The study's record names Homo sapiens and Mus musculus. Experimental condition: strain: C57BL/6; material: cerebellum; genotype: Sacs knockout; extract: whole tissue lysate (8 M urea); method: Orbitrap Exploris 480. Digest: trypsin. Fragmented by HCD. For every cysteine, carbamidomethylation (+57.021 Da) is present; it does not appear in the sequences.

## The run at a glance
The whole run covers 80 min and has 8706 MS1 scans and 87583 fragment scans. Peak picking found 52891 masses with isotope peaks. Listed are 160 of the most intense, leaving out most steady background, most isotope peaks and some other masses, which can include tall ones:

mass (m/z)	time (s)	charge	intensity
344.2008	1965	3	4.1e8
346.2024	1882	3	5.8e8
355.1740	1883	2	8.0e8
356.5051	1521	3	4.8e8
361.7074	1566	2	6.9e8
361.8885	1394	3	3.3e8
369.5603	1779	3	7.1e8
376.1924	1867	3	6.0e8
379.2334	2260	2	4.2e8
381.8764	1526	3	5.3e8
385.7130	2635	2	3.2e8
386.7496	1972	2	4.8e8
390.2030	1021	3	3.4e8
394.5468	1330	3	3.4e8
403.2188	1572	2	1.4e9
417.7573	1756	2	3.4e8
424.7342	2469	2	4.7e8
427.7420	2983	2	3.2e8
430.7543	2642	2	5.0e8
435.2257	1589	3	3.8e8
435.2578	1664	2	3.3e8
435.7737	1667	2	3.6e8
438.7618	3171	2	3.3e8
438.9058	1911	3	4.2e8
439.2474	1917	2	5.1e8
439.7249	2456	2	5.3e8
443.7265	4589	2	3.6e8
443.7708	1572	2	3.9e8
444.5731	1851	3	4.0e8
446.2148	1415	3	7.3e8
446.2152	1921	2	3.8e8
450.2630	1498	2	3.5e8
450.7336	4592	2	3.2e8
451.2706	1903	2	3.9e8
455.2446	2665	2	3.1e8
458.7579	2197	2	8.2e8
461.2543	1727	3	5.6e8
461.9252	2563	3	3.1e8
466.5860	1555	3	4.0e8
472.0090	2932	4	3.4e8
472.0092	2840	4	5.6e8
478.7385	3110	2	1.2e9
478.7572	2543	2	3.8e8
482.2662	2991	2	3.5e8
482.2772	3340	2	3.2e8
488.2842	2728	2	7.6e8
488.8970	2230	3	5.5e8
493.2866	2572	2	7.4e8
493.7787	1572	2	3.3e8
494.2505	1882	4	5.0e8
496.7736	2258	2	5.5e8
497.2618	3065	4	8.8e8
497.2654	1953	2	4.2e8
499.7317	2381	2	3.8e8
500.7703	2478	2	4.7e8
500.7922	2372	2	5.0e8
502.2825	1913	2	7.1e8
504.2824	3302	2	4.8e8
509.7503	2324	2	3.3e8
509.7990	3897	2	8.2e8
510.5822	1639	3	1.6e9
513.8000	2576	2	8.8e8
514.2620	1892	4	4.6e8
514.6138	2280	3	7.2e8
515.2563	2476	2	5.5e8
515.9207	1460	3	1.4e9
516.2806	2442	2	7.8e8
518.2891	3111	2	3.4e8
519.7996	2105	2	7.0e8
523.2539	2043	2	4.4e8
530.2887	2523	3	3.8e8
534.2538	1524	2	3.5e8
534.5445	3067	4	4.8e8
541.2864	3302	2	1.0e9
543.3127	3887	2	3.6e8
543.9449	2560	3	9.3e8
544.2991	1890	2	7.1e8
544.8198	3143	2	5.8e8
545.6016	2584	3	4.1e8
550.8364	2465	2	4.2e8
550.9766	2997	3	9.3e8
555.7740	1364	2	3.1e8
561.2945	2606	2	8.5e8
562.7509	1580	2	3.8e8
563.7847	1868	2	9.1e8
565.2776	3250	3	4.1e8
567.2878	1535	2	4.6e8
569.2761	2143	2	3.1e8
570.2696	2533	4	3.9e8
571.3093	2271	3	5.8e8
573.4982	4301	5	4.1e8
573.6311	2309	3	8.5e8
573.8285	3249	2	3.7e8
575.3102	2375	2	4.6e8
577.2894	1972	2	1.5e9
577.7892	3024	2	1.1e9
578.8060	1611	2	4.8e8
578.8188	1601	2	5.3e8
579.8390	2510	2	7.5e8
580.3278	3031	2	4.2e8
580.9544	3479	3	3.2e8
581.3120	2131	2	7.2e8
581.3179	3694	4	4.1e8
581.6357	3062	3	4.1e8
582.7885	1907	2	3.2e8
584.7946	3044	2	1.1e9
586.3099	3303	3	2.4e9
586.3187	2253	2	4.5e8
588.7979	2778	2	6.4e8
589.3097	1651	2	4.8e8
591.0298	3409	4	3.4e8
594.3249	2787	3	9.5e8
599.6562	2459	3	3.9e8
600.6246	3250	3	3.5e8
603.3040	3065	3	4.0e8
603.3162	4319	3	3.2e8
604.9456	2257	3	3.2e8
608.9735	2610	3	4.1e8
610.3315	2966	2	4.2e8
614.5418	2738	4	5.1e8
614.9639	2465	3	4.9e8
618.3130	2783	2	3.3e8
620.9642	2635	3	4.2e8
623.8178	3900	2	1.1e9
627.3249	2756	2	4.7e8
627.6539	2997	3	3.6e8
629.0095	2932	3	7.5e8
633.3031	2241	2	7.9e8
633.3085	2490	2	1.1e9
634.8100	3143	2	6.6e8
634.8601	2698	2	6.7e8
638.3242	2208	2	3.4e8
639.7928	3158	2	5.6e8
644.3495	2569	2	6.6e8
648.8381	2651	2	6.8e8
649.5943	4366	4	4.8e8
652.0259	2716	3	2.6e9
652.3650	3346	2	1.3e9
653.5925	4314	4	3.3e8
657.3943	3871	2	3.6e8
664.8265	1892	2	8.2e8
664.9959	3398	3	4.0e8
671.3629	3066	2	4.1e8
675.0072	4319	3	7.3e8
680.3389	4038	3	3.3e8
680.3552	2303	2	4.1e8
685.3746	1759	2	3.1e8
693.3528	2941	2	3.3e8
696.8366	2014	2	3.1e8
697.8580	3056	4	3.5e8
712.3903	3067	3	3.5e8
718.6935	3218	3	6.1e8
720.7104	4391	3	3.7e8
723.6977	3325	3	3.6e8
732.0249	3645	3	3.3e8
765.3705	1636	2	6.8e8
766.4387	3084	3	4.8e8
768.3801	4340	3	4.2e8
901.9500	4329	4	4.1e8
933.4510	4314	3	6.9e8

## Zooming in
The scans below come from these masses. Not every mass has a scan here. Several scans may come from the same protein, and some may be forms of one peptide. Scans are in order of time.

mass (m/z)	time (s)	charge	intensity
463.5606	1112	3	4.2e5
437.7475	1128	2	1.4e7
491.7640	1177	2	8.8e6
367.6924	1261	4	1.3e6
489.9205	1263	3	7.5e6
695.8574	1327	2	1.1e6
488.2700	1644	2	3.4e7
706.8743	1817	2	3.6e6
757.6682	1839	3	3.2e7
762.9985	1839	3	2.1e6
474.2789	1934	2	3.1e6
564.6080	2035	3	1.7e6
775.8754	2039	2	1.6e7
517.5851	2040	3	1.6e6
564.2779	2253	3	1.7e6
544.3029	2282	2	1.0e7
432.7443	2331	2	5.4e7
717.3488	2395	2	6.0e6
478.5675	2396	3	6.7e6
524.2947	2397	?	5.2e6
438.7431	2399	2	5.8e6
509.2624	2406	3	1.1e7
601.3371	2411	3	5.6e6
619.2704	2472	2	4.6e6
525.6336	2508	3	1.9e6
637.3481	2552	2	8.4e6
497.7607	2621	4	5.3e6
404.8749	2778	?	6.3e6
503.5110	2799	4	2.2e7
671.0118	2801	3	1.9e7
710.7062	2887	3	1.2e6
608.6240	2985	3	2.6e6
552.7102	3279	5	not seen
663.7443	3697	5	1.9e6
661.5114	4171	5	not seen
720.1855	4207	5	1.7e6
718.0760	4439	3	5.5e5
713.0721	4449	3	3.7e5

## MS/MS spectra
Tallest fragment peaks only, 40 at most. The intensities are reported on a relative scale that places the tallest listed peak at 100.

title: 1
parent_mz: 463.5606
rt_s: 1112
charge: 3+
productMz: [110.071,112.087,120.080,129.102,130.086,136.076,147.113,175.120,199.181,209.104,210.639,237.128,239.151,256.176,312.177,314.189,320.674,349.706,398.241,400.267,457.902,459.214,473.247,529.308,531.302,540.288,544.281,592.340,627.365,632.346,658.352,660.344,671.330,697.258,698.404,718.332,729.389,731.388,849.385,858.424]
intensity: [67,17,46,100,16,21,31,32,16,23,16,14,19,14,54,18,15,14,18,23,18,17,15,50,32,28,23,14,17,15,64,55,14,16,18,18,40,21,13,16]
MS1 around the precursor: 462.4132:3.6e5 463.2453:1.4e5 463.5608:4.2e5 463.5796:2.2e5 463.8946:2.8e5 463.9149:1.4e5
Rank 1: RQSTASSMLDHR
Conf.: high, 99%
Source protein: Amyloid-beta A4 precursor protein-binding family A member 2 (Apba2, P98084)
Identified fragments: y1 at 175.12; y2 at 312.18; y4 at 540.29; y5 at 671.33; b4 at 473.25; b4++ at 237.13; b5 at 544.28; b8 at 849.39; immonium H at 110.07; immonium R-NH3 at 112.09
Likely also present: VRFQEAEERPK (3+), giving y1 at 147.11; b2 at 256.18; y3 at 400.27; y4 at 529.31; b4 at 531.30; y5 at 658.35; b5 at 660.34; y6 at 729.39; b6 at 731.39

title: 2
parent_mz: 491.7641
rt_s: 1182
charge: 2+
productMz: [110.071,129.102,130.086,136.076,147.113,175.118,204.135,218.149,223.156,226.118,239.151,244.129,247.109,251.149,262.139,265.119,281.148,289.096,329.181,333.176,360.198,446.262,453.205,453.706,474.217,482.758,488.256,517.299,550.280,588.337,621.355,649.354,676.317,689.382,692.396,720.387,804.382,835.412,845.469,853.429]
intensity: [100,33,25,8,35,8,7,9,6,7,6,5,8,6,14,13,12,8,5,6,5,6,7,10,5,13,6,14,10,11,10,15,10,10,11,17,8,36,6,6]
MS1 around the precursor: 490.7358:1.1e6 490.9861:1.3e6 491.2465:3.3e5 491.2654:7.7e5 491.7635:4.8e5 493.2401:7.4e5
Rank 1: VRYMVADK isolated at M+1
Conf.: high, 98%
Source protein: Serine/threonine-protein phosphatase 2A 65 kDa regulatory subunit A alpha isoform (Ppp2r1a, Q76MZ3) (or a close relative)
Identified fragments: y1 at 147.11; y2 at 262.14; y3 at 333.18; b4 at 550.28; b5 at 649.35; b6 at 720.39; b7 at 835.41; y1-H2O at 129.10; y1-NH3 at 130.09; y2-H2O at 244.13; b2-NH3 at 239.15; a5 at 621.36; a6 at 692.40; immonium Y at 136.08

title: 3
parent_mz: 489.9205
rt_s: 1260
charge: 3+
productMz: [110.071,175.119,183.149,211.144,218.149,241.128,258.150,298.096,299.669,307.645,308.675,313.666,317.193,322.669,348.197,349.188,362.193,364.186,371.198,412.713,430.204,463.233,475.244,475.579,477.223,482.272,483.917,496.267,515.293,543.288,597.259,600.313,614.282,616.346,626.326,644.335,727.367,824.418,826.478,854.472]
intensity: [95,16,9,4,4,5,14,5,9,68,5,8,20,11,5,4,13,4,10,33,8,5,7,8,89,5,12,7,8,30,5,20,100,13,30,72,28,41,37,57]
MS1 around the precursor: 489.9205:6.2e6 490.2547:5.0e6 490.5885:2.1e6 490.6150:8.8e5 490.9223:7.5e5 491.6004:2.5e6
Rank 1: TRDGLTPLHCAAR
Conf.: high, 99%
Source protein: Ankyrin-2 (Ank2, Q8C8R3)
Identified fragments: y1 at 175.12; y3 at 317.19; y4 at 477.22; y5 at 614.28; y5++ at 307.65; y6 at 727.37; y6++ at 364.19; y7 at 824.42; y7++ at 412.71; y8++ at 463.23; b4 at 430.20; b5 at 543.29; b6 at 644.34; b6++ at 322.67; b7++ at 371.20; b8 at 854.47; b9++ at 496.27; y5-NH3 at 597.26; b2-NH3 at 241.13; b6-H2O at 626.33; b6-H2O++ at 313.67; b7-H2O++ at 362.19; a5 at 515.29; a8 at 826.48; precursor-H2O+++ at 483.92; int PL-CO at 183.15; int PL at 211.14; int HC at 298.10; immonium H at 110.07

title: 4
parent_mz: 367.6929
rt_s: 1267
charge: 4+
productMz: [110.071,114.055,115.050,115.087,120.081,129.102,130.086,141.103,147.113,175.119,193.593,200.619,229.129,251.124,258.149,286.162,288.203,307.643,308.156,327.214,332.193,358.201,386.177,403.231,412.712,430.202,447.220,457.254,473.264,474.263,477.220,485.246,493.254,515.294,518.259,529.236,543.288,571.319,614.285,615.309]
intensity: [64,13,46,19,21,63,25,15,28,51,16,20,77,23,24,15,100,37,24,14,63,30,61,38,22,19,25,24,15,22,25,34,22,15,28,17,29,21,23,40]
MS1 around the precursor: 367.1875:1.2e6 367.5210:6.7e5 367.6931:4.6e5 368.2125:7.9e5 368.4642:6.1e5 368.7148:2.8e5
Same neutral mass as scan 3, at another charge and at about the same time. Recurring here: that scan's b4, b5, y1, y4, y5, y5++ and y7++.
Rank 1: TRDGLTPLHCAAR
Conf.: high, 99%
Source protein: Ankyrin-2 (Ank2, Q8C8R3)
Identified fragments: y1 at 175.12; y4 at 477.22; y5 at 614.29; y5++ at 307.64; y7++ at 412.71; b4 at 430.20; b5 at 543.29; y2-NH3 at 229.13; a5 at 515.29; immonium H at 110.07

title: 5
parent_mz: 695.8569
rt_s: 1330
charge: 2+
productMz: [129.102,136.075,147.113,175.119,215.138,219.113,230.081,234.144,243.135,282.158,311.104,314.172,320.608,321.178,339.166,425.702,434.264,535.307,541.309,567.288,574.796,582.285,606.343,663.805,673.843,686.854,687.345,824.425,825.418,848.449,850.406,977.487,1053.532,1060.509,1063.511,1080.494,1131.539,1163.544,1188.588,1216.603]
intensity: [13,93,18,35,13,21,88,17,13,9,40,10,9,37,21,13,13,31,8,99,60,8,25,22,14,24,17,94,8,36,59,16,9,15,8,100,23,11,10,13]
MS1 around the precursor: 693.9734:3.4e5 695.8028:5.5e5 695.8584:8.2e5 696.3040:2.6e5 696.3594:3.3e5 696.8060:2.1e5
Rank 1: LEAARPADAGTYR
Conf.: high, 99%
Source protein: Immunoglobulin superfamily member 8 (Igsf8, Q8R366)
Identified fragments: y1 at 175.12; y5 at 567.29; y8 at 850.41; y8++ at 425.70; y11++ at 574.80; b2 at 243.14; b3 at 314.17; b5 at 541.31; b8 at 824.43; b11 at 1053.53; b12 at 1216.60; y10-NH3 at 1060.51; a2 at 215.14; precursor-H2O++ at 686.85; precursor-NH3++ at 687.35; immonium Y at 136.08

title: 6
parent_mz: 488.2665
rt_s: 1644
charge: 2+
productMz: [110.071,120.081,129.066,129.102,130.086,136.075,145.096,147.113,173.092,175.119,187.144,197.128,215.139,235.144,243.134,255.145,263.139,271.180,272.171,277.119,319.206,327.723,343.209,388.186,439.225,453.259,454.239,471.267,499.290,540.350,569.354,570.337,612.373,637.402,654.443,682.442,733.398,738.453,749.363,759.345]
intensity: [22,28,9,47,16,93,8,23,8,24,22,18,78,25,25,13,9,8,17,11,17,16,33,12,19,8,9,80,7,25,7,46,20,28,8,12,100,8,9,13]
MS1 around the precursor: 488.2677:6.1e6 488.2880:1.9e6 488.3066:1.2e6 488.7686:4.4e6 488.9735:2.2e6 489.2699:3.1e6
Rank 1: EIYVQAPR
Conf.: high, 99%
Source protein: Leucine-rich repeat LGI family member 2 (Lgi2, Q8K4Z0)
Identified fragments: y1 at 175.12; y2 at 272.17; y3 at 343.21; y4 at 471.27; y5 at 570.34; y6 at 733.40; b2 at 243.13; y2-NH3 at 255.15; y4-H2O at 453.26; y4-NH3 at 454.24; b3-H2O at 388.19; a2 at 215.14; int YV-CO at 235.14; int YV at 263.14; immonium Y at 136.08

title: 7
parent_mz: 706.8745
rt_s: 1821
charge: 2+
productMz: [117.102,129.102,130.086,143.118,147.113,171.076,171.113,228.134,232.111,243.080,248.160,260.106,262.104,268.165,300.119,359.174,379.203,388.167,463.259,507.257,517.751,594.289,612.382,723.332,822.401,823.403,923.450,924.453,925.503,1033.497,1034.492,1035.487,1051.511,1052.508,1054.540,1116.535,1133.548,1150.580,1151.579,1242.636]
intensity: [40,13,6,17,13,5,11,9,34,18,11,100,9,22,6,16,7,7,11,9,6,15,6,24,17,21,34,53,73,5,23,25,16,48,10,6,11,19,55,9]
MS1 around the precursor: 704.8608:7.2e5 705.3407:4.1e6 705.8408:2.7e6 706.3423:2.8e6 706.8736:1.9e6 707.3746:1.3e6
Rank 1: AVSTEPTDAAVVPR
Conf.: fairly high, 90%
Source protein: SPARC-like protein 1 (Sparcl1, P70663)
Identified fragments: y6 at 612.38; y9 at 925.50; y9++ at 463.26; y10 at 1054.54; y12 at 1242.64; b2 at 171.11; a2 at 143.12
Likely also present: VCVQTVESGAMTK (2+), giving y1 at 147.11; y2 at 248.16; b2 at 260.11; b3 at 359.17; y3 at 379.20; y5 at 507.26; y6 at 594.29; y7 at 723.33; y8 at 822.40; y9 at 923.45; y10 at 1051.51; y11 at 1150.58

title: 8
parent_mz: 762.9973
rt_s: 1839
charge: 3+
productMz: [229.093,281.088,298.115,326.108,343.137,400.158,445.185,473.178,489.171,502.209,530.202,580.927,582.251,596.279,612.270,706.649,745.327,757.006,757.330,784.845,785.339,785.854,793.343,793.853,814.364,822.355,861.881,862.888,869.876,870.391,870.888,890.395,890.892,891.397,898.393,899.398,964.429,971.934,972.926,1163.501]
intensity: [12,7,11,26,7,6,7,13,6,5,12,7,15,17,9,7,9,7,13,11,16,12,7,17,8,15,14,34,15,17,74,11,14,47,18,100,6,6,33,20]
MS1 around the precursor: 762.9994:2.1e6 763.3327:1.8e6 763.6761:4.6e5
Rank 1: GGGGNFGP(+15.99)GPGSNFRGGSDGYGSGR
Conf.: very low, 25%
Close rivals: GGGGNFGPGP(+15.99)GSNFRGGSDGYGSGR, very low, 10%; something else, medium, 65%
Source protein: Heterogeneous nuclear ribonucleoproteins A2/B1 (Hnrnpa2b1, O88569), if the peptide is right
Identified fragments under the best match: y6 at 596.28; y16++ at 785.85; y18++ at 870.89; y19++ at 899.40; y20++ at 972.93; b4 at 229.09; b5 at 343.14; b17++ at 745.33; y18-H2O++ at 861.88; y19-H2O++ at 890.40; y19-NH3++ at 890.89; y20-NH3++ at 964.43; b5-NH3 at 326.11; b6-NH3 at 473.18; b7-NH3 at 530.20; precursor-NH3+++ at 757.33

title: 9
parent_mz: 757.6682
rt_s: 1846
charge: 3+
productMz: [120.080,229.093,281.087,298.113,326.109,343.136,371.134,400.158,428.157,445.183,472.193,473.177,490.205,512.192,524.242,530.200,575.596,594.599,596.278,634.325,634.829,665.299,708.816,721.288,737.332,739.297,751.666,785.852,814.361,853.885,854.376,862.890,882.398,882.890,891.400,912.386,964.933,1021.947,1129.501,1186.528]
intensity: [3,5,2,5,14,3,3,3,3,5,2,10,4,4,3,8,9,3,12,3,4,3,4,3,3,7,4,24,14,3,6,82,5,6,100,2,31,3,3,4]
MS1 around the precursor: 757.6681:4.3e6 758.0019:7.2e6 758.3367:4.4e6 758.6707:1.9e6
Rank 1: GGGGNFGPGPGSNFRGGSDGYGSGR
Conf.: fairly high, 90%
Source protein: Heterogeneous nuclear ribonucleoproteins A2/B1 (Hnrnpa2b1, O88569)
Identified fragments: y6 at 596.28; y10 at 912.39; y13++ at 665.30; y16++ at 785.85; y17++ at 814.36; y18++ at 862.89; y19++ at 891.40; y20++ at 964.93; y21++ at 1021.95; b4 at 229.09; b5 at 343.14; b6 at 490.21; b16++ at 708.82; b17++ at 737.33; y18-H2O++ at 853.89; y18-NH3++ at 854.38; y19-H2O++ at 882.40; y19-NH3++ at 882.89; b5-NH3 at 326.11; b6-H2O at 472.19; b6-NH3 at 473.18; b7-NH3 at 530.20; precursor-H2O+++ at 751.67; immonium F at 120.08

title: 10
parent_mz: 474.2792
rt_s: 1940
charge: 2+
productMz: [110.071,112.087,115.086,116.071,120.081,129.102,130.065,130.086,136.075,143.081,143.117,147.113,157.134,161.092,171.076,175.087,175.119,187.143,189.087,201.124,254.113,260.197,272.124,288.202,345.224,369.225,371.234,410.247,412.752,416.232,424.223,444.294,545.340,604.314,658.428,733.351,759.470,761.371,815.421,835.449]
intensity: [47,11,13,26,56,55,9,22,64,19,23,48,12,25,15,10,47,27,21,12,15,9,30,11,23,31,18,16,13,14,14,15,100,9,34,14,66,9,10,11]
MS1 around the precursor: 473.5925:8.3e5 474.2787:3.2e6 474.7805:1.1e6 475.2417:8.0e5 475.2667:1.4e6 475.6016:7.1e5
Rank 1: STTITVGLR
Conf.: high, 99%
Source protein: Ankyrin-2 (Ank2, Q8C8R3)
Identified fragments: y1 at 175.12; y2 at 288.20; y3 at 345.22; y4 at 444.29; y5 at 545.34; y6 at 658.43; y7 at 759.47; b2 at 189.09; y7-H2O++ at 371.23; b2-H2O at 171.08; b3-H2O at 272.12; a2 at 161.09; immonium R-NH3 at 112.09

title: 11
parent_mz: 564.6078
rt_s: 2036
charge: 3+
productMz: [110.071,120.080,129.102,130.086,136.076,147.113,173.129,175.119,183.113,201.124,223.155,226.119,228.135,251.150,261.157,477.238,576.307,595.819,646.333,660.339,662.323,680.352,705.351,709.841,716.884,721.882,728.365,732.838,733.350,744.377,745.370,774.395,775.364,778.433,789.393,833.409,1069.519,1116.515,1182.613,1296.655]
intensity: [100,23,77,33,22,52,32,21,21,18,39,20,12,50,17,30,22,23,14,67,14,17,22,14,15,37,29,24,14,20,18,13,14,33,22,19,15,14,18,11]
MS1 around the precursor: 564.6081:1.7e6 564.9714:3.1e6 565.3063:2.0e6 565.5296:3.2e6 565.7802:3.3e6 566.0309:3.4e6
Rank 1: (+43.01)-ALSRQEMQEVQSSR
Conf.: medium, 80%
Close rivals: something else, very low, 20%
Source protein: Heterogeneous nuclear ribonucleoproteins A2/B1 (Hnrnpa2b1, O88569), if the peptide is right
Identified fragments: y1 at 175.12; y4 at 477.24; y5 at 576.31; y6 at 705.35; y7 at 833.41; y12++ at 732.84; y13++ at 789.39; b2 at 228.14; b6 at 728.37; b9 at 1116.52

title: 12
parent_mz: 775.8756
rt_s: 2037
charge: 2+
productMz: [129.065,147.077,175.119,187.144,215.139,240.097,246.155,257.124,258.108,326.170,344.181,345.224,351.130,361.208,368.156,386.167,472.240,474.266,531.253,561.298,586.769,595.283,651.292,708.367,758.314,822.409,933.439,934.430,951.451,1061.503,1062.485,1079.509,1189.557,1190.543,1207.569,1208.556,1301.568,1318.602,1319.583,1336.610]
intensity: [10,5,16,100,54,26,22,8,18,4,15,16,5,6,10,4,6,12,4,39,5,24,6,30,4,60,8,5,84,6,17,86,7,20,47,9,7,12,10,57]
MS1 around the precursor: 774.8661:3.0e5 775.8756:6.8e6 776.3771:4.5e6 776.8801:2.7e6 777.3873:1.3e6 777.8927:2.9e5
Rank 1: TLEQQENFSEVAR
Conf.: high, 99%
Source protein: Ankyrin-2 (Ank2, Q8C8R3)
Identified fragments: y1 at 175.12; y2 at 246.16; y3 at 345.22; y4 at 474.27; y5 at 561.30; y6 at 708.37; y7 at 822.41; y8 at 951.45; y9 at 1079.51; y10 at 1207.57; y11 at 1336.61; b2 at 215.14; b3 at 344.18; b4 at 472.24; y8-H2O at 933.44; y8-NH3 at 934.43; y9-H2O at 1061.50; y9-NH3 at 1062.49; y9-H2O++ at 531.25; y10-H2O at 1189.56; y10-NH3 at 1190.54; y10-H2O++ at 595.28; y11-H2O at 1318.60; y11-NH3 at 1319.58; b3-H2O at 326.17; a2 at 187.14; int EQ-H2O at 240.10; int QQ at 257.12; int EQ at 258.11; int EQQ-H2O at 368.16; int EQQ at 386.17

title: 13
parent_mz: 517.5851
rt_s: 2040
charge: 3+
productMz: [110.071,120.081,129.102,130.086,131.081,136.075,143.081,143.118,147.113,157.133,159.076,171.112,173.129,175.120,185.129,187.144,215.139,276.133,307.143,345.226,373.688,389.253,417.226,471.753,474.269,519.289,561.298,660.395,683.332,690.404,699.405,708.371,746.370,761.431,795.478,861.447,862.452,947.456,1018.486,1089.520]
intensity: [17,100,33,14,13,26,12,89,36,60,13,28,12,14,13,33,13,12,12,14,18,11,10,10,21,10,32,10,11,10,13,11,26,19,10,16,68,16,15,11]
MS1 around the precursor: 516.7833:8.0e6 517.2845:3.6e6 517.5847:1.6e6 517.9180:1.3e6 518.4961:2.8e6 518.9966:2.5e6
The same neutral mass as scan 12, in a different charge state and at about the same time. The peaks in common include scan 12's b2, y1, y3, y4, y5 and y6.
Rank 1: TLEQQENFSEVAR
Conf.: high, 99%
Source protein: Ankyrin-2 (Ank2, Q8C8R3)
Identified fragments: y1 at 175.12; y3 at 345.23; y4 at 474.27; y5 at 561.30; y6 at 708.37; b2 at 215.14; a2 at 187.14; immonium F at 120.08

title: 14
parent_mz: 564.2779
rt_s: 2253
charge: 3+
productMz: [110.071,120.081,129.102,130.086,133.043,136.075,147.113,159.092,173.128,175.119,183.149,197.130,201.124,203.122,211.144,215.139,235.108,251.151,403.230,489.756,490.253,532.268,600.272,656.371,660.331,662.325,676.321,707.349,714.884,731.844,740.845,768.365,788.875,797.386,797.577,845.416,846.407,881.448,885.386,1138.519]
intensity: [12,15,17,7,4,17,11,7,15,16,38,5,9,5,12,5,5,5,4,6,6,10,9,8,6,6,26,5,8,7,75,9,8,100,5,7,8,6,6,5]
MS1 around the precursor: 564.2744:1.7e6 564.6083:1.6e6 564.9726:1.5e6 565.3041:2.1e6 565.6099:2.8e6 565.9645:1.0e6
Rank 1: PLEGRYEWQEVER
Conf.: high, 99%
Source protein: Cyclin-dependent kinase inhibitor 1B (Cdkn1b, P46414)
Identified fragments: y1 at 175.12; y3 at 403.23; y4 at 532.27; y5 at 660.33; y6 at 846.41; y8 at 1138.52; y10++ at 676.32; y11++ at 740.85; y12++ at 797.39; b2 at 211.14; b7 at 845.42; y11-H2O++ at 731.84; y12-NH3++ at 788.88; a2 at 183.15; immonium Y at 136.08; immonium W at 159.09

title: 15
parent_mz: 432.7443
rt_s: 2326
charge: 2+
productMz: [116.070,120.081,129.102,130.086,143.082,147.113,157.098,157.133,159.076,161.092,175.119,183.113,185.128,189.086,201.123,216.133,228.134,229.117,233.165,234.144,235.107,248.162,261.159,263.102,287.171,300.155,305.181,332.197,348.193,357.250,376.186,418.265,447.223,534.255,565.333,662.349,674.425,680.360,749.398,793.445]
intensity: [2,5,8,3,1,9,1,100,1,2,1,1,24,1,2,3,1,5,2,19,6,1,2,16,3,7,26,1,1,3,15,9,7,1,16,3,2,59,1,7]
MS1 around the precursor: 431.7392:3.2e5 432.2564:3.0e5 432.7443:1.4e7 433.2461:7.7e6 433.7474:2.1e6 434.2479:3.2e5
Rank 1: ALDFIASK
Conf.: high, 99%
Source protein: Alpha-actinin-4 (Actn4, P57780) (or a close relative)
Identified fragments: y1 at 147.11; y2 at 234.14; y3 at 305.18; y4 at 418.27; y5 at 565.33; y6 at 680.36; y7 at 793.45; b2 at 185.13; b3 at 300.16; b4 at 447.22; y1-H2O at 129.10; y1-NH3 at 130.09; y2-H2O at 216.13; y3-H2O at 287.17; y4-NH3++ at 201.12; y6-H2O at 662.35; a2 at 157.13; int AS at 159.08; int LD at 229.12; int FI-CO at 233.17; int DF-CO at 235.11; int FI at 261.16; int DF at 263.10; int FIA at 332.20; int LDF at 376.19; immonium F at 120.08

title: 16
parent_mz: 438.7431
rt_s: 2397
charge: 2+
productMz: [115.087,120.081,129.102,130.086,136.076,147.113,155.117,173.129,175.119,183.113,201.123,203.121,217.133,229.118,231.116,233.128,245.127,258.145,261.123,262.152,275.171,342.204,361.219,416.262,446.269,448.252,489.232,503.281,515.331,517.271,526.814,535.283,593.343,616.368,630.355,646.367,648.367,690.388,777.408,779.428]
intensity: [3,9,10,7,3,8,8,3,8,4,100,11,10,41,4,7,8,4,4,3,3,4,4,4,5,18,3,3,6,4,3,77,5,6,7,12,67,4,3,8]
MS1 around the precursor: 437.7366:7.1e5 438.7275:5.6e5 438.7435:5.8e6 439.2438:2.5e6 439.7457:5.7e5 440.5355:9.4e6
Rank 1: DLLSSVSR
Conf.: high, 98%
Source protein: Annexin A7 (Anxa7, Q07076)
Identified fragments: y1 at 175.12; y2 at 262.15; y3 at 361.22; y4 at 448.25; y5 at 535.28; y6 at 648.37; b2 at 229.12; b3 at 342.20; y2-NH3 at 245.13; y5-H2O at 517.27; y6-H2O at 630.36; a2 at 201.12

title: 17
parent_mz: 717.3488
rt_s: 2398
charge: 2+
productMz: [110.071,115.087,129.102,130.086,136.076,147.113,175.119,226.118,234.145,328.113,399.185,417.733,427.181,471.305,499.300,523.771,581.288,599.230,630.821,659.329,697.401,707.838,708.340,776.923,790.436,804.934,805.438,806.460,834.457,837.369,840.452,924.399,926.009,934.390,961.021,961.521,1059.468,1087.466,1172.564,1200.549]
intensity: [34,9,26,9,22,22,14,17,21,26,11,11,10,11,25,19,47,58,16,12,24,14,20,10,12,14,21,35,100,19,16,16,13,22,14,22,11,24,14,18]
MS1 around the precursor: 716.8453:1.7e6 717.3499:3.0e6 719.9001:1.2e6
Rank 1: SRYDSIDSYLSK
Conf.: fairly high, 90%
Source protein: Glutamate--cysteine ligase catalytic subunit (Gclc, P97494)
Identified fragments: y1 at 147.11; y2 at 234.15; b7 at 837.37; b8 at 924.40; b9 at 1087.47; b10 at 1200.55; y1-H2O at 129.10; y1-NH3 at 130.09; a9 at 1059.47; precursor-H2O++ at 708.34; immonium Y at 136.08

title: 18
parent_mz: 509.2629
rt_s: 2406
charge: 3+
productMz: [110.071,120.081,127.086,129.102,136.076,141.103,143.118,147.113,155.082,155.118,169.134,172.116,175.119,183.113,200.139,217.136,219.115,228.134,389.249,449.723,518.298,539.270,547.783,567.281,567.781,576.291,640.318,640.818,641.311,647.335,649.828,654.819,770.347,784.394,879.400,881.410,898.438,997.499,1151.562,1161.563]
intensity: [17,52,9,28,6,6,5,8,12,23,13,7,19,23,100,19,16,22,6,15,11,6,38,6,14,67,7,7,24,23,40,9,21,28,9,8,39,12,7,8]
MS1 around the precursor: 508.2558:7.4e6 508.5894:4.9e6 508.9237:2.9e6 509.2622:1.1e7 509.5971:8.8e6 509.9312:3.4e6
Rank 1: NLFGPVNHEELTR
Conf.: high, 99%
Source protein: Cyclin-dependent kinase inhibitor 1B (Cdkn1b, P46414)
Identified fragments: y1 at 175.12; y3 at 389.25; y4 at 518.30; y5 at 647.34; y6 at 784.39; y7 at 898.44; y7++ at 449.72; y8 at 997.50; y9++ at 547.78; y10++ at 576.29; y11++ at 649.83; b2 at 228.13; y7-NH3 at 881.41; y9-NH3++ at 539.27; y10-NH3++ at 567.78; y11-H2O++ at 640.82; y11-NH3++ at 641.31; a2 at 200.14; int GP-CO at 127.09; int GP at 155.08; immonium H at 110.07; immonium F at 120.08

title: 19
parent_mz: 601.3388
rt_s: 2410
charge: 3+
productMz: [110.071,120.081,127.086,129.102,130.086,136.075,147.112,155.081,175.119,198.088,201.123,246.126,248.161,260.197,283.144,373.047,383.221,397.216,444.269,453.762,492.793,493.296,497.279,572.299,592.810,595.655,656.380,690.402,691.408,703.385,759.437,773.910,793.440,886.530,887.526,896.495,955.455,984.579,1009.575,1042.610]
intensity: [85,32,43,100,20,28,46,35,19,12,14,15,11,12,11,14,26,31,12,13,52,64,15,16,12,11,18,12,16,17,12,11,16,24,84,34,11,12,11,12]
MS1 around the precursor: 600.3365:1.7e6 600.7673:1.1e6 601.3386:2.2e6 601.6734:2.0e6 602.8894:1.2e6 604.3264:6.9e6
Rank 1: GLRDLTHLSLANNHIK
Conf.: fairly high, 90%
Source protein: a variant or close relative of Leucine-rich repeat LGI family member 2 (Lgi2, Q8K4Z0)
Identified fragments: y1 at 147.11; y2 at 260.20; y8 at 896.50; y9 at 1009.58; b6 at 656.38; b7 at 793.44; b7++ at 397.22; b8++ at 453.76; b9++ at 497.28; b13++ at 703.39; y1-H2O at 129.10; y1-NH3 at 130.09; precursor-NH3+++ at 595.66; immonium H at 110.07

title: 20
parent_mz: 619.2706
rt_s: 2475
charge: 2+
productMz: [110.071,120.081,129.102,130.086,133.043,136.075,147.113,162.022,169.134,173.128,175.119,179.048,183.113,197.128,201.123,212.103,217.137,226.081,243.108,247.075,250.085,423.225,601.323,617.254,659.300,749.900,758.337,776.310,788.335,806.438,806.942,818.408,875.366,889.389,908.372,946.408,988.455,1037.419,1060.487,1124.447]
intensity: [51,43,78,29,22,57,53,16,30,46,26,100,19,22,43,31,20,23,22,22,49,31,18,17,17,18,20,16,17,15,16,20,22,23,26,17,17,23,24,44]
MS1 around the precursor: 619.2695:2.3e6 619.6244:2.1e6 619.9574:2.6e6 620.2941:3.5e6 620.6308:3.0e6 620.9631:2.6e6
Rank 1: LSESGFHMVAC
Conf.: high, 99%
Source protein: BTB/POZ domain-containing protein KCTD12 (Kctd12, Q6WVG3)
Identified fragments: y1 at 179.05; y2 at 250.09; y5 at 617.25; y8 at 908.37; y9 at 1037.42; y10 at 1124.45; b2 at 201.12; b7 at 758.34; b8 at 889.39; b9 at 988.46; b2-H2O at 183.11; a2 at 173.13; immonium H at 110.07; immonium F at 120.08; immonium C(cam) at 133.04

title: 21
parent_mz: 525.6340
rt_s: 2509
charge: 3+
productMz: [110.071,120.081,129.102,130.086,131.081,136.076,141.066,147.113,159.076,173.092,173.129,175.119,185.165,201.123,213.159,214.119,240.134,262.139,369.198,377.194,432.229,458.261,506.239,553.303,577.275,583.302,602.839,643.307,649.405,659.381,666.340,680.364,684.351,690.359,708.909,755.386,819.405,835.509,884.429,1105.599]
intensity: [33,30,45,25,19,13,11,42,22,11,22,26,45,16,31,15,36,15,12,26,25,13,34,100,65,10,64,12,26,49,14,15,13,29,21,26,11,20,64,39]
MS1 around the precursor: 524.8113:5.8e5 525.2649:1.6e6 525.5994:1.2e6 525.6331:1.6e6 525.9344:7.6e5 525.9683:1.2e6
Rank 1: GTVIVPFRTVEGTAK
Conf.: fairly high, 90%
Source protein: Sodium/calcium exchanger 3 (Slc8a3, S4R2P9)
Identified fragments: y1 at 147.11; y10 at 1105.60; y10++ at 553.30; y11++ at 602.84; y12++ at 659.38; y13++ at 708.91; b2 at 159.08; y1-H2O at 129.10; y1-NH3 at 130.09; y2-NH3 at 201.12; b2-H2O at 141.07; b3-H2O at 240.13; a2 at 131.08; int TA at 173.09; int VI-CO at 185.17; int VI at 213.16; immonium F at 120.08

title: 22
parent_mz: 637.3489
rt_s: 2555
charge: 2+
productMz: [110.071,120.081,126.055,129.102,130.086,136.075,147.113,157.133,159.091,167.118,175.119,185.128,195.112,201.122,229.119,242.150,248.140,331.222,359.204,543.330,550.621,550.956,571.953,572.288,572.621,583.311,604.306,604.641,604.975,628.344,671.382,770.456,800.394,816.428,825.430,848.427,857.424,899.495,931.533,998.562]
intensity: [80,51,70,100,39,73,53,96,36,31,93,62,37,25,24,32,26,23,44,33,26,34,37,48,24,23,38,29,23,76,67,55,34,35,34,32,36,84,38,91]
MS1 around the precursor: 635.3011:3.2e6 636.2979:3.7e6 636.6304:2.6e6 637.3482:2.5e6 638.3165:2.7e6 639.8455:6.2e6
Rank 1: QFVEVQALPSR
Conf.: high, 99%
Source protein: Leucine-rich repeat LGI family member 2 (Lgi2, Q8K4Z0)
Identified fragments: y1 at 175.12; y3 at 359.20; y5 at 543.33; y6 at 671.38; y7 at 770.46; y8 at 899.50; y9 at 998.56; a2 at 248.14; precursor-H2O++ at 628.34; immonium F at 120.08

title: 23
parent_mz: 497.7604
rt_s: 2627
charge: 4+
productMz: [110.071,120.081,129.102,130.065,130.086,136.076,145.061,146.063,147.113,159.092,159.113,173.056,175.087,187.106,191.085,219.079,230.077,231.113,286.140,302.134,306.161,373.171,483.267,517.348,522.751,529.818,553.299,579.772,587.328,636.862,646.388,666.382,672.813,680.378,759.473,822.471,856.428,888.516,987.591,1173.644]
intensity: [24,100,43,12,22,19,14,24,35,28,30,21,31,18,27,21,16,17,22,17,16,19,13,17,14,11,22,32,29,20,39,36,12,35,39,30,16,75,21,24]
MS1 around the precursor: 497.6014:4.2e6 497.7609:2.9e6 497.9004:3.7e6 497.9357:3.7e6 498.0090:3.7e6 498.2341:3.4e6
Rank 1: QFLM(+15.99)SDKPLHLEASLDK
Conf.: low, 60%
Close rivals: something else, low, 40%
Source protein: Beta-arrestin-1 (Arrb1, Q8BWG8), if the peptide is right
Identified fragments: y1 at 147.11; y1-H2O at 129.10; y1-NH3 at 130.09; y10-NH3++ at 553.30; immonium H at 110.07; immonium F at 120.08
Likely also present: MSVDAVEIETLRK (3+), giving b2 at 219.08; y4 at 517.35; y5 at 646.39; y6 at 759.47; y7 at 888.52; y10 at 1173.64

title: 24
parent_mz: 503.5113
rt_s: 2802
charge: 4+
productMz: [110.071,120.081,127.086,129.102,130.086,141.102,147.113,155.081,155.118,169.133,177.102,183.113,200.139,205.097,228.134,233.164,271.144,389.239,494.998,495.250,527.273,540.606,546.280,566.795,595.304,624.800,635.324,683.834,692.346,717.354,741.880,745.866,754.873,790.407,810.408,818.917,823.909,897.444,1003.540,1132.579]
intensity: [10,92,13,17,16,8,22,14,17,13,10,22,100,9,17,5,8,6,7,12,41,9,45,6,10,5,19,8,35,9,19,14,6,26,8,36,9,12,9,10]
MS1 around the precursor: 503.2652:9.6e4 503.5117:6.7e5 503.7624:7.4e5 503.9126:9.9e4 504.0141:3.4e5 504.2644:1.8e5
Relative to scan 18, this peptide measures about 485.25 Da heavier. Shared peaks include scan 18's b2. Moved by the same mass, divided by the ion's charge: scan 18's y4 to 1003.54 (y8 here), y5 to 1132.58 (y9 here), y7++ to 692.35 (y11++ here), y9++ to 790.41 (y13++ here), y10++ to 818.92 (y14++ here).
Rank 1: NLFGPVNHEELTRDLEK
Conf.: high, 99%
Source protein: Cyclin-dependent kinase inhibitor 1B (Cdkn1b, P46414)
Identified fragments: y1 at 147.11; y3 at 389.24; y8 at 1003.54; y9 at 1132.58; y9++ at 566.80; y10++ at 635.32; y11++ at 692.35; y12++ at 741.88; y13++ at 790.41; y13+++ at 527.27; y14++ at 818.92; y14+++ at 546.28; y15+++ at 595.30; b2 at 228.13; y1-H2O at 129.10; y1-NH3 at 130.09; y11-NH3++ at 683.83; y14-NH3++ at 810.41; b13-NH3++ at 745.87; a2 at 200.14; int GP-CO at 127.09; int GP at 155.08; int FG-CO at 177.10; int FG at 205.10; immonium H at 110.07; immonium F at 120.08

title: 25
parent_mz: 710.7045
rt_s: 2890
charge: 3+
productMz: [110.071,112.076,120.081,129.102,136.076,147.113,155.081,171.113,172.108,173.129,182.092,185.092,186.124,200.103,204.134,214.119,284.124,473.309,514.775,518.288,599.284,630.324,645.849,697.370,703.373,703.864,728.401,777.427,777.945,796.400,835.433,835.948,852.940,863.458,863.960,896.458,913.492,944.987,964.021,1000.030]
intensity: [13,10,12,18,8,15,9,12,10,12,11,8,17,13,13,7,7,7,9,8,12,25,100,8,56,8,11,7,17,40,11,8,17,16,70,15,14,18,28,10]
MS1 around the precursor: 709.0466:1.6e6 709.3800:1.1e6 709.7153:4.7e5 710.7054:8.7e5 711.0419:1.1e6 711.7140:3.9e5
Rank 1: LGAPSLWDPASPAPTSGPRPR
Conf.: fairly high, 90%
Source protein: PHD finger protein 1 (Phf1, Q9Z1B8)
Identified fragments: y10++ at 518.29; y13++ at 645.85; y15++ at 796.40; y16++ at 852.94; y17++ at 896.46; y18++ at 944.99; y18+++ at 630.32; b2 at 171.11; int DPA at 284.12; int PSLWD at 599.28

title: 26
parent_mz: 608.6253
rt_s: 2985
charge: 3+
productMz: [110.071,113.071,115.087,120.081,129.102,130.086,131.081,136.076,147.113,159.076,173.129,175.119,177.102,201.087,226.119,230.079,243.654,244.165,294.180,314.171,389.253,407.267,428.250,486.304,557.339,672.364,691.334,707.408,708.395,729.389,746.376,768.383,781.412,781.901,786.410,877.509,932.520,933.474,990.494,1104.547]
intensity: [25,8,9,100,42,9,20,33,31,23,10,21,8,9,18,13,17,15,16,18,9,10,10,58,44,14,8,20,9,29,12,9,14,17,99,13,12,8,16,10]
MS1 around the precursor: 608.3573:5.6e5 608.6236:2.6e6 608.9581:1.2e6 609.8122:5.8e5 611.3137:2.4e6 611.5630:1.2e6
Rank 1: ASSDVM(+15.99)LNGFGGDAPTLR
Conf.: high, 99%
Source protein: Ankyrin-2 (Ank2, Q8C8R3)
Identified fragments: y1 at 175.12; y3 at 389.25; y4 at 486.30; y4++ at 243.65; y5 at 557.34; y6 at 672.36; y7 at 729.39; y8 at 786.41; y9 at 933.47; y10 at 990.49; y11 at 1104.55; b2 at 159.08; a2 at 131.08; int GGD at 230.08; immonium F at 120.08

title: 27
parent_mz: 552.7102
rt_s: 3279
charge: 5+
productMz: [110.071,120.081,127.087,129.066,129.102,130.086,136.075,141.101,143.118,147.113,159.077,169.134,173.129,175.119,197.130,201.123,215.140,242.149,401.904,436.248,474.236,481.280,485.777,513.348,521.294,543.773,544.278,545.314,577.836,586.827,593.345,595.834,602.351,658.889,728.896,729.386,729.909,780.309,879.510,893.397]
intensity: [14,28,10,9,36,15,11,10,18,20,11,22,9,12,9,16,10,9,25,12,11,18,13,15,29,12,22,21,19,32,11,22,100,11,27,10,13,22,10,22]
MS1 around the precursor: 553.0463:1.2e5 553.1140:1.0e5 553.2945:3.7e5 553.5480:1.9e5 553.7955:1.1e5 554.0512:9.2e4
Rank 1: RAVLAHVDVQTLSSQLAVTVGPGERR
Conf.: fairly high, 90%
Source protein: Immunoglobulin superfamily member 8 (Igsf8, Q8R366)
Identified fragments: y1 at 175.12; y8++ at 436.25; y9++ at 485.78; y10++ at 521.29; y11++ at 577.84; y14++ at 728.90; b9++ at 481.28; b10++ at 545.31; b11++ at 595.83; b11-H2O++ at 586.83; immonium H at 110.07

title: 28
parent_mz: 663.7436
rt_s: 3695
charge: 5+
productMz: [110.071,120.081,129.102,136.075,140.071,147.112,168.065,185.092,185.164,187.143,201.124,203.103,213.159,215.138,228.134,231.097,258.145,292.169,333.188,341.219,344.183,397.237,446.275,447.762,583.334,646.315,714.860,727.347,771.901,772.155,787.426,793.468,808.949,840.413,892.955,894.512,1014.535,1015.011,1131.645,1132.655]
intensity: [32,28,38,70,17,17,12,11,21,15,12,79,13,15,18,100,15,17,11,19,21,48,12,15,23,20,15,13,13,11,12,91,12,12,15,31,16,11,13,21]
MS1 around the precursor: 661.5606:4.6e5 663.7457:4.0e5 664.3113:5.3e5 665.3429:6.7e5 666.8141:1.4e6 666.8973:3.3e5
Rank 1: TEIVQLLLQHM(+15.99)AHPDAATTNGYTPLHISAR
Conf.: fairly high, 90%
Source protein: Ankyrin-2 (Ank2, Q8C8R3)
Identified fragments: y3 at 333.19; y4 at 446.28; y5 at 583.33; y5++ at 292.17; y7 at 793.47; y7++ at 397.24; y8 at 894.51; y8++ at 447.76; y17++ at 892.96; b2 at 231.10; b3 at 344.18; a2 at 203.10; int IV-CO at 185.16; int IS at 201.12; int IV at 213.16; int VQ at 228.13; int IVQ at 341.22; immonium H at 110.07; immonium Y at 136.08

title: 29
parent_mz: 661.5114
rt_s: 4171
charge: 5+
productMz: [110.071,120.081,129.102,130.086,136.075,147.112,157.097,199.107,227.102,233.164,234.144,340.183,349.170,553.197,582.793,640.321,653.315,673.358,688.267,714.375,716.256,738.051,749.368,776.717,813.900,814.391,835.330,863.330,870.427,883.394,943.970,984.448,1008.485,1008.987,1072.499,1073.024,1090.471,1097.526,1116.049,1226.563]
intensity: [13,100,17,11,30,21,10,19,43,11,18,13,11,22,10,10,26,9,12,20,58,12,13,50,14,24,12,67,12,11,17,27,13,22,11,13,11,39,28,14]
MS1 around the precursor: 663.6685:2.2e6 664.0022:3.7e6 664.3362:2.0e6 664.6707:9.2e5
Rank 1: HGAGDDYFIPSQEFLEAERMHSLSYYLK
Conf.: fairly high, 90%
Source protein: SPARC-like protein 1 (Sparcl1, P70663)
Identified fragments: y1 at 147.11; y5 at 673.36; y12++ at 749.37; y13++ at 813.90; y14++ at 870.43; y15++ at 943.97; y16++ at 1008.49; y18++ at 1116.05; y19+++ at 776.72; y20+++ at 814.39; b6 at 553.20; b7 at 716.26; b8 at 863.33; y1-H2O at 129.10; y1-NH3 at 130.09; y10-H2O++ at 640.32; a7 at 688.27; a8 at 835.33; immonium H at 110.07; immonium F at 120.08; immonium Y at 136.08; y16++ 13C at 1008.99

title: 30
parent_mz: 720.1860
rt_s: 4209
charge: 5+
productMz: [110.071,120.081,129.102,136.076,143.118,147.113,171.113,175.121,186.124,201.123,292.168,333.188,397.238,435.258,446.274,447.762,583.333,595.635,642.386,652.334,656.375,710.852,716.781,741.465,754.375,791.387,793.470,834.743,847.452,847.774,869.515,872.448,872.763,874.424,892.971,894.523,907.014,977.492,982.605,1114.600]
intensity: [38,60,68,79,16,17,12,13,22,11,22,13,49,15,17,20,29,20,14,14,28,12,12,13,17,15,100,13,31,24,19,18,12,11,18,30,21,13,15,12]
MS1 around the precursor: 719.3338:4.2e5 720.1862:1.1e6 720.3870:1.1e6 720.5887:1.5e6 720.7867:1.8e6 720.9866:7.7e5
Compared with scan 28, this peptide measures about 282.21 Da heavier. Recurring here: scan 28's y3, y4, y5, y5++, y7, y7++, y8 and y8++.
Rank 1: LGKTEIVQLLLQHMAHPDAATTNGYTPLHISAR
Conf.: fairly high, 90%
Source protein: Ankyrin-2 (Ank2, Q8C8R3)
Identified fragments: y1 at 175.12; y3 at 333.19; y4 at 446.27; y5 at 583.33; y5++ at 292.17; y7 at 793.47; y7++ at 397.24; y8 at 894.52; y8++ at 447.76; y10 at 1114.60; y17+++ at 595.64; y21+++ at 754.38; y23+++ at 834.74; y24+++ at 872.45; b2 at 171.11; b6 at 642.39; b8 at 869.52; b8++ at 435.26; b9 at 982.61; b16++ at 907.01; b24+++ at 847.45; a2 at 143.12; precursor-NH3^5 at 716.78; int GK at 186.12; int IS at 201.12; immonium H at 110.07; immonium Y at 136.08

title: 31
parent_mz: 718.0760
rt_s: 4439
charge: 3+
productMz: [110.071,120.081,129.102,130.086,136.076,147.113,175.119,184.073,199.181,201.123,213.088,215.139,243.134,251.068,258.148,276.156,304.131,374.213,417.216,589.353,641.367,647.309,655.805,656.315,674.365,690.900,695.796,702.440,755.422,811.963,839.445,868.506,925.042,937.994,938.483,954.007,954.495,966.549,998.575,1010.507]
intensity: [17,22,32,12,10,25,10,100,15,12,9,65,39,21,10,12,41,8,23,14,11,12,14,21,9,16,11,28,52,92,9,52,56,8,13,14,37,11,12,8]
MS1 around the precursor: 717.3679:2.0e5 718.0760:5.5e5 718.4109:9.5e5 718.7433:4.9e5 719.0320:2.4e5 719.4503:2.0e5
Rank 1: (+43.01)-LM(+15.99)LLLEVISGERLPKPER
Conf.: medium, 65%
Close rivals: something else, very low, 35%
Source protein: Alpha-actinin-4 (Actn4, P57780), if the peptide is right
Identified fragments: y1 at 175.12; y11++ at 641.37; y12++ at 690.90; y13++ at 755.42; y14++ at 811.96; y15++ at 868.51; y17++ at 998.58; b2 at 304.13; b3 at 417.22; b16++ at 925.04; a1 at 129.10; int IS at 201.12; int LE-CO at 215.14; int LE at 243.13; int M(+15.99)LL at 374.21

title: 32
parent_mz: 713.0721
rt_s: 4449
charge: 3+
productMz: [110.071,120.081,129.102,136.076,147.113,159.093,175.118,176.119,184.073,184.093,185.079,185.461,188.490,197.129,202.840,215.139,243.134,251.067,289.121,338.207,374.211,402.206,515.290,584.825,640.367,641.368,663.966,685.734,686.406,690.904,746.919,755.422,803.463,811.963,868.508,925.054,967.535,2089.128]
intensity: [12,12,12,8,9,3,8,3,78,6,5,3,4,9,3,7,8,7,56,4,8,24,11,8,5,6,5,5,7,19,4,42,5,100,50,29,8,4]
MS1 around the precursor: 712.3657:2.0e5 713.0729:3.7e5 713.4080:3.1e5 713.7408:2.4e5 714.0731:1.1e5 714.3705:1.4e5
Rank 1: (+27.99)-LM(+15.99)LLLEVISGERLPKPER
Conf.: very low, 35%
Close rivals: something else, medium, 65%
Source protein: Alpha-actinin-4 (Actn4, P57780), if the peptide is right
Identified fragments: y1 at 175.12; y10++ at 584.83; y11++ at 641.37; y12++ at 690.90; y13++ at 755.42; y14++ at 811.96; y15++ at 868.51; y16++ at 925.05; b2 at 289.12; b3 at 402.21; b4 at 515.29; y13-NH3++ at 746.92; b3-CH4SO at 338.21; a3 at 374.21; int LE-CO at 215.14; int LE at 243.13

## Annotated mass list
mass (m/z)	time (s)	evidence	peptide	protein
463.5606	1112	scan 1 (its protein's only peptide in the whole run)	RQSTASSMLDHR	Apba2 (rests on one peptide)
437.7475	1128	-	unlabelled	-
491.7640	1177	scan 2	VRYMVADK isolated at M+1	Ppp2r1a (or a close relative)
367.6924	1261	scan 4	TRDGLTPLHCAAR	Ank2
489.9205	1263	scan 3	TRDGLTPLHCAAR	Ank2
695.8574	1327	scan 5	LEAARPADAGTYR	Igsf8
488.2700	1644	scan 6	EIYVQAPR	Lgi2
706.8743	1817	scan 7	AVSTEPTDAAVVPR	Sparcl1
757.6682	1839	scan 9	GGGGNFGPGPGSNFRGGSDGYGSGR	Hnrnpa2b1
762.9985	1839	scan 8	GGGGNFGP(+15.99)GPGSNFRGGSDGYGSGR (only a guess)	Hnrnpa2b1, if the peptide is right
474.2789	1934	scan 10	STTITVGLR	Ank2
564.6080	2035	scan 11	(+43.01)-ALSRQEMQEVQSSR (uncertain)	Hnrnpa2b1, if the peptide is right
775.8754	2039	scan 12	TLEQQENFSEVAR	Ank2
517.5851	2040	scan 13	TLEQQENFSEVAR	Ank2
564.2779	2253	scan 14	PLEGRYEWQEVER	Cdkn1b
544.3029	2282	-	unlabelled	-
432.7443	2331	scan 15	ALDFIASK	Actn4 (or a close relative)
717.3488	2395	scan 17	SRYDSIDSYLSK	Gclc
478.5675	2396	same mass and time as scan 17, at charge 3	SRYDSIDSYLSK	Gclc
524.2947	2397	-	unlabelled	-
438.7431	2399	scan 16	DLLSSVSR	Anxa7
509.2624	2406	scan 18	NLFGPVNHEELTR	Cdkn1b
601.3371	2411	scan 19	GLRDLTHLSLANNHIK	a variant or close relative of Lgi2
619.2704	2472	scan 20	LSESGFHMVAC	Kctd12
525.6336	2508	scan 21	GTVIVPFRTVEGTAK	Slc8a3
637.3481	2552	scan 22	QFVEVQALPSR	Lgi2
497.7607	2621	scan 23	QFLM(+15.99)SDKPLHLEASLDK (uncertain)	Arrb1, if the peptide is right
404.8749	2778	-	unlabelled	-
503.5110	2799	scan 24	NLFGPVNHEELTRDLEK	Cdkn1b
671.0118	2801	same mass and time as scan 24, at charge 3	NLFGPVNHEELTRDLEK	Cdkn1b
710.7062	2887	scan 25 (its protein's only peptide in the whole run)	LGAPSLWDPASPAPTSGPRPR	Phf1 (rests on one peptide)
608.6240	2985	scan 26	ASSDVM(+15.99)LNGFGGDAPTLR	Ank2
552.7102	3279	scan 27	RAVLAHVDVQTLSSQLAVTVGPGERR	Igsf8
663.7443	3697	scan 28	TEIVQLLLQHM(+15.99)AHPDAATTNGYTPLHISAR	Ank2
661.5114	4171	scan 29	HGAGDDYFIPSQEFLEAERMHSLSYYLK	Sparcl1
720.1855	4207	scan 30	LGKTEIVQLLLQHMAHPDAATTNGYTPLHISAR	Ank2
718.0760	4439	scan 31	(+43.01)-LM(+15.99)LLLEVISGERLPKPER (uncertain)	Actn4, if the peptide is right
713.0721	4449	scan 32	(+27.99)-LM(+15.99)LLLEVISGERLPKPER (only a guess)	Actn4, if the peptide is right

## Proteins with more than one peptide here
- Scans 3, 4, 10, 12, 13, 26, 28 and 30: 6 peptides of Ankyrin-2 (Ank2, Q8C8R3). These scans cover residues 296-308, 507-539, 1209-1226, 1324-1336 and 2034-2042 of its 3898 residues.
- Scans 5 and 27: 2 peptides of Immunoglobulin superfamily member 8 (Igsf8, Q8R366). These scans cover residues 288-313 and 391-403 of its 611 residues.
- Scans 6, 19 and 22: 3 peptides of Leucine-rich repeat LGI family member 2 (Lgi2, Q8K4Z0) or of its close relatives.
- Scans 7 and 29: 2 peptides of SPARC-like protein 1 (Sparcl1, P70663). These scans cover residues 314-327 and 343-370 of its 650 residues.
- Scans 14, 18 and 24: 3 peptides of Cyclin-dependent kinase inhibitor 1B (Cdkn1b, P46414). These scans cover residues 31-47 and 69-81 of its 197 residues.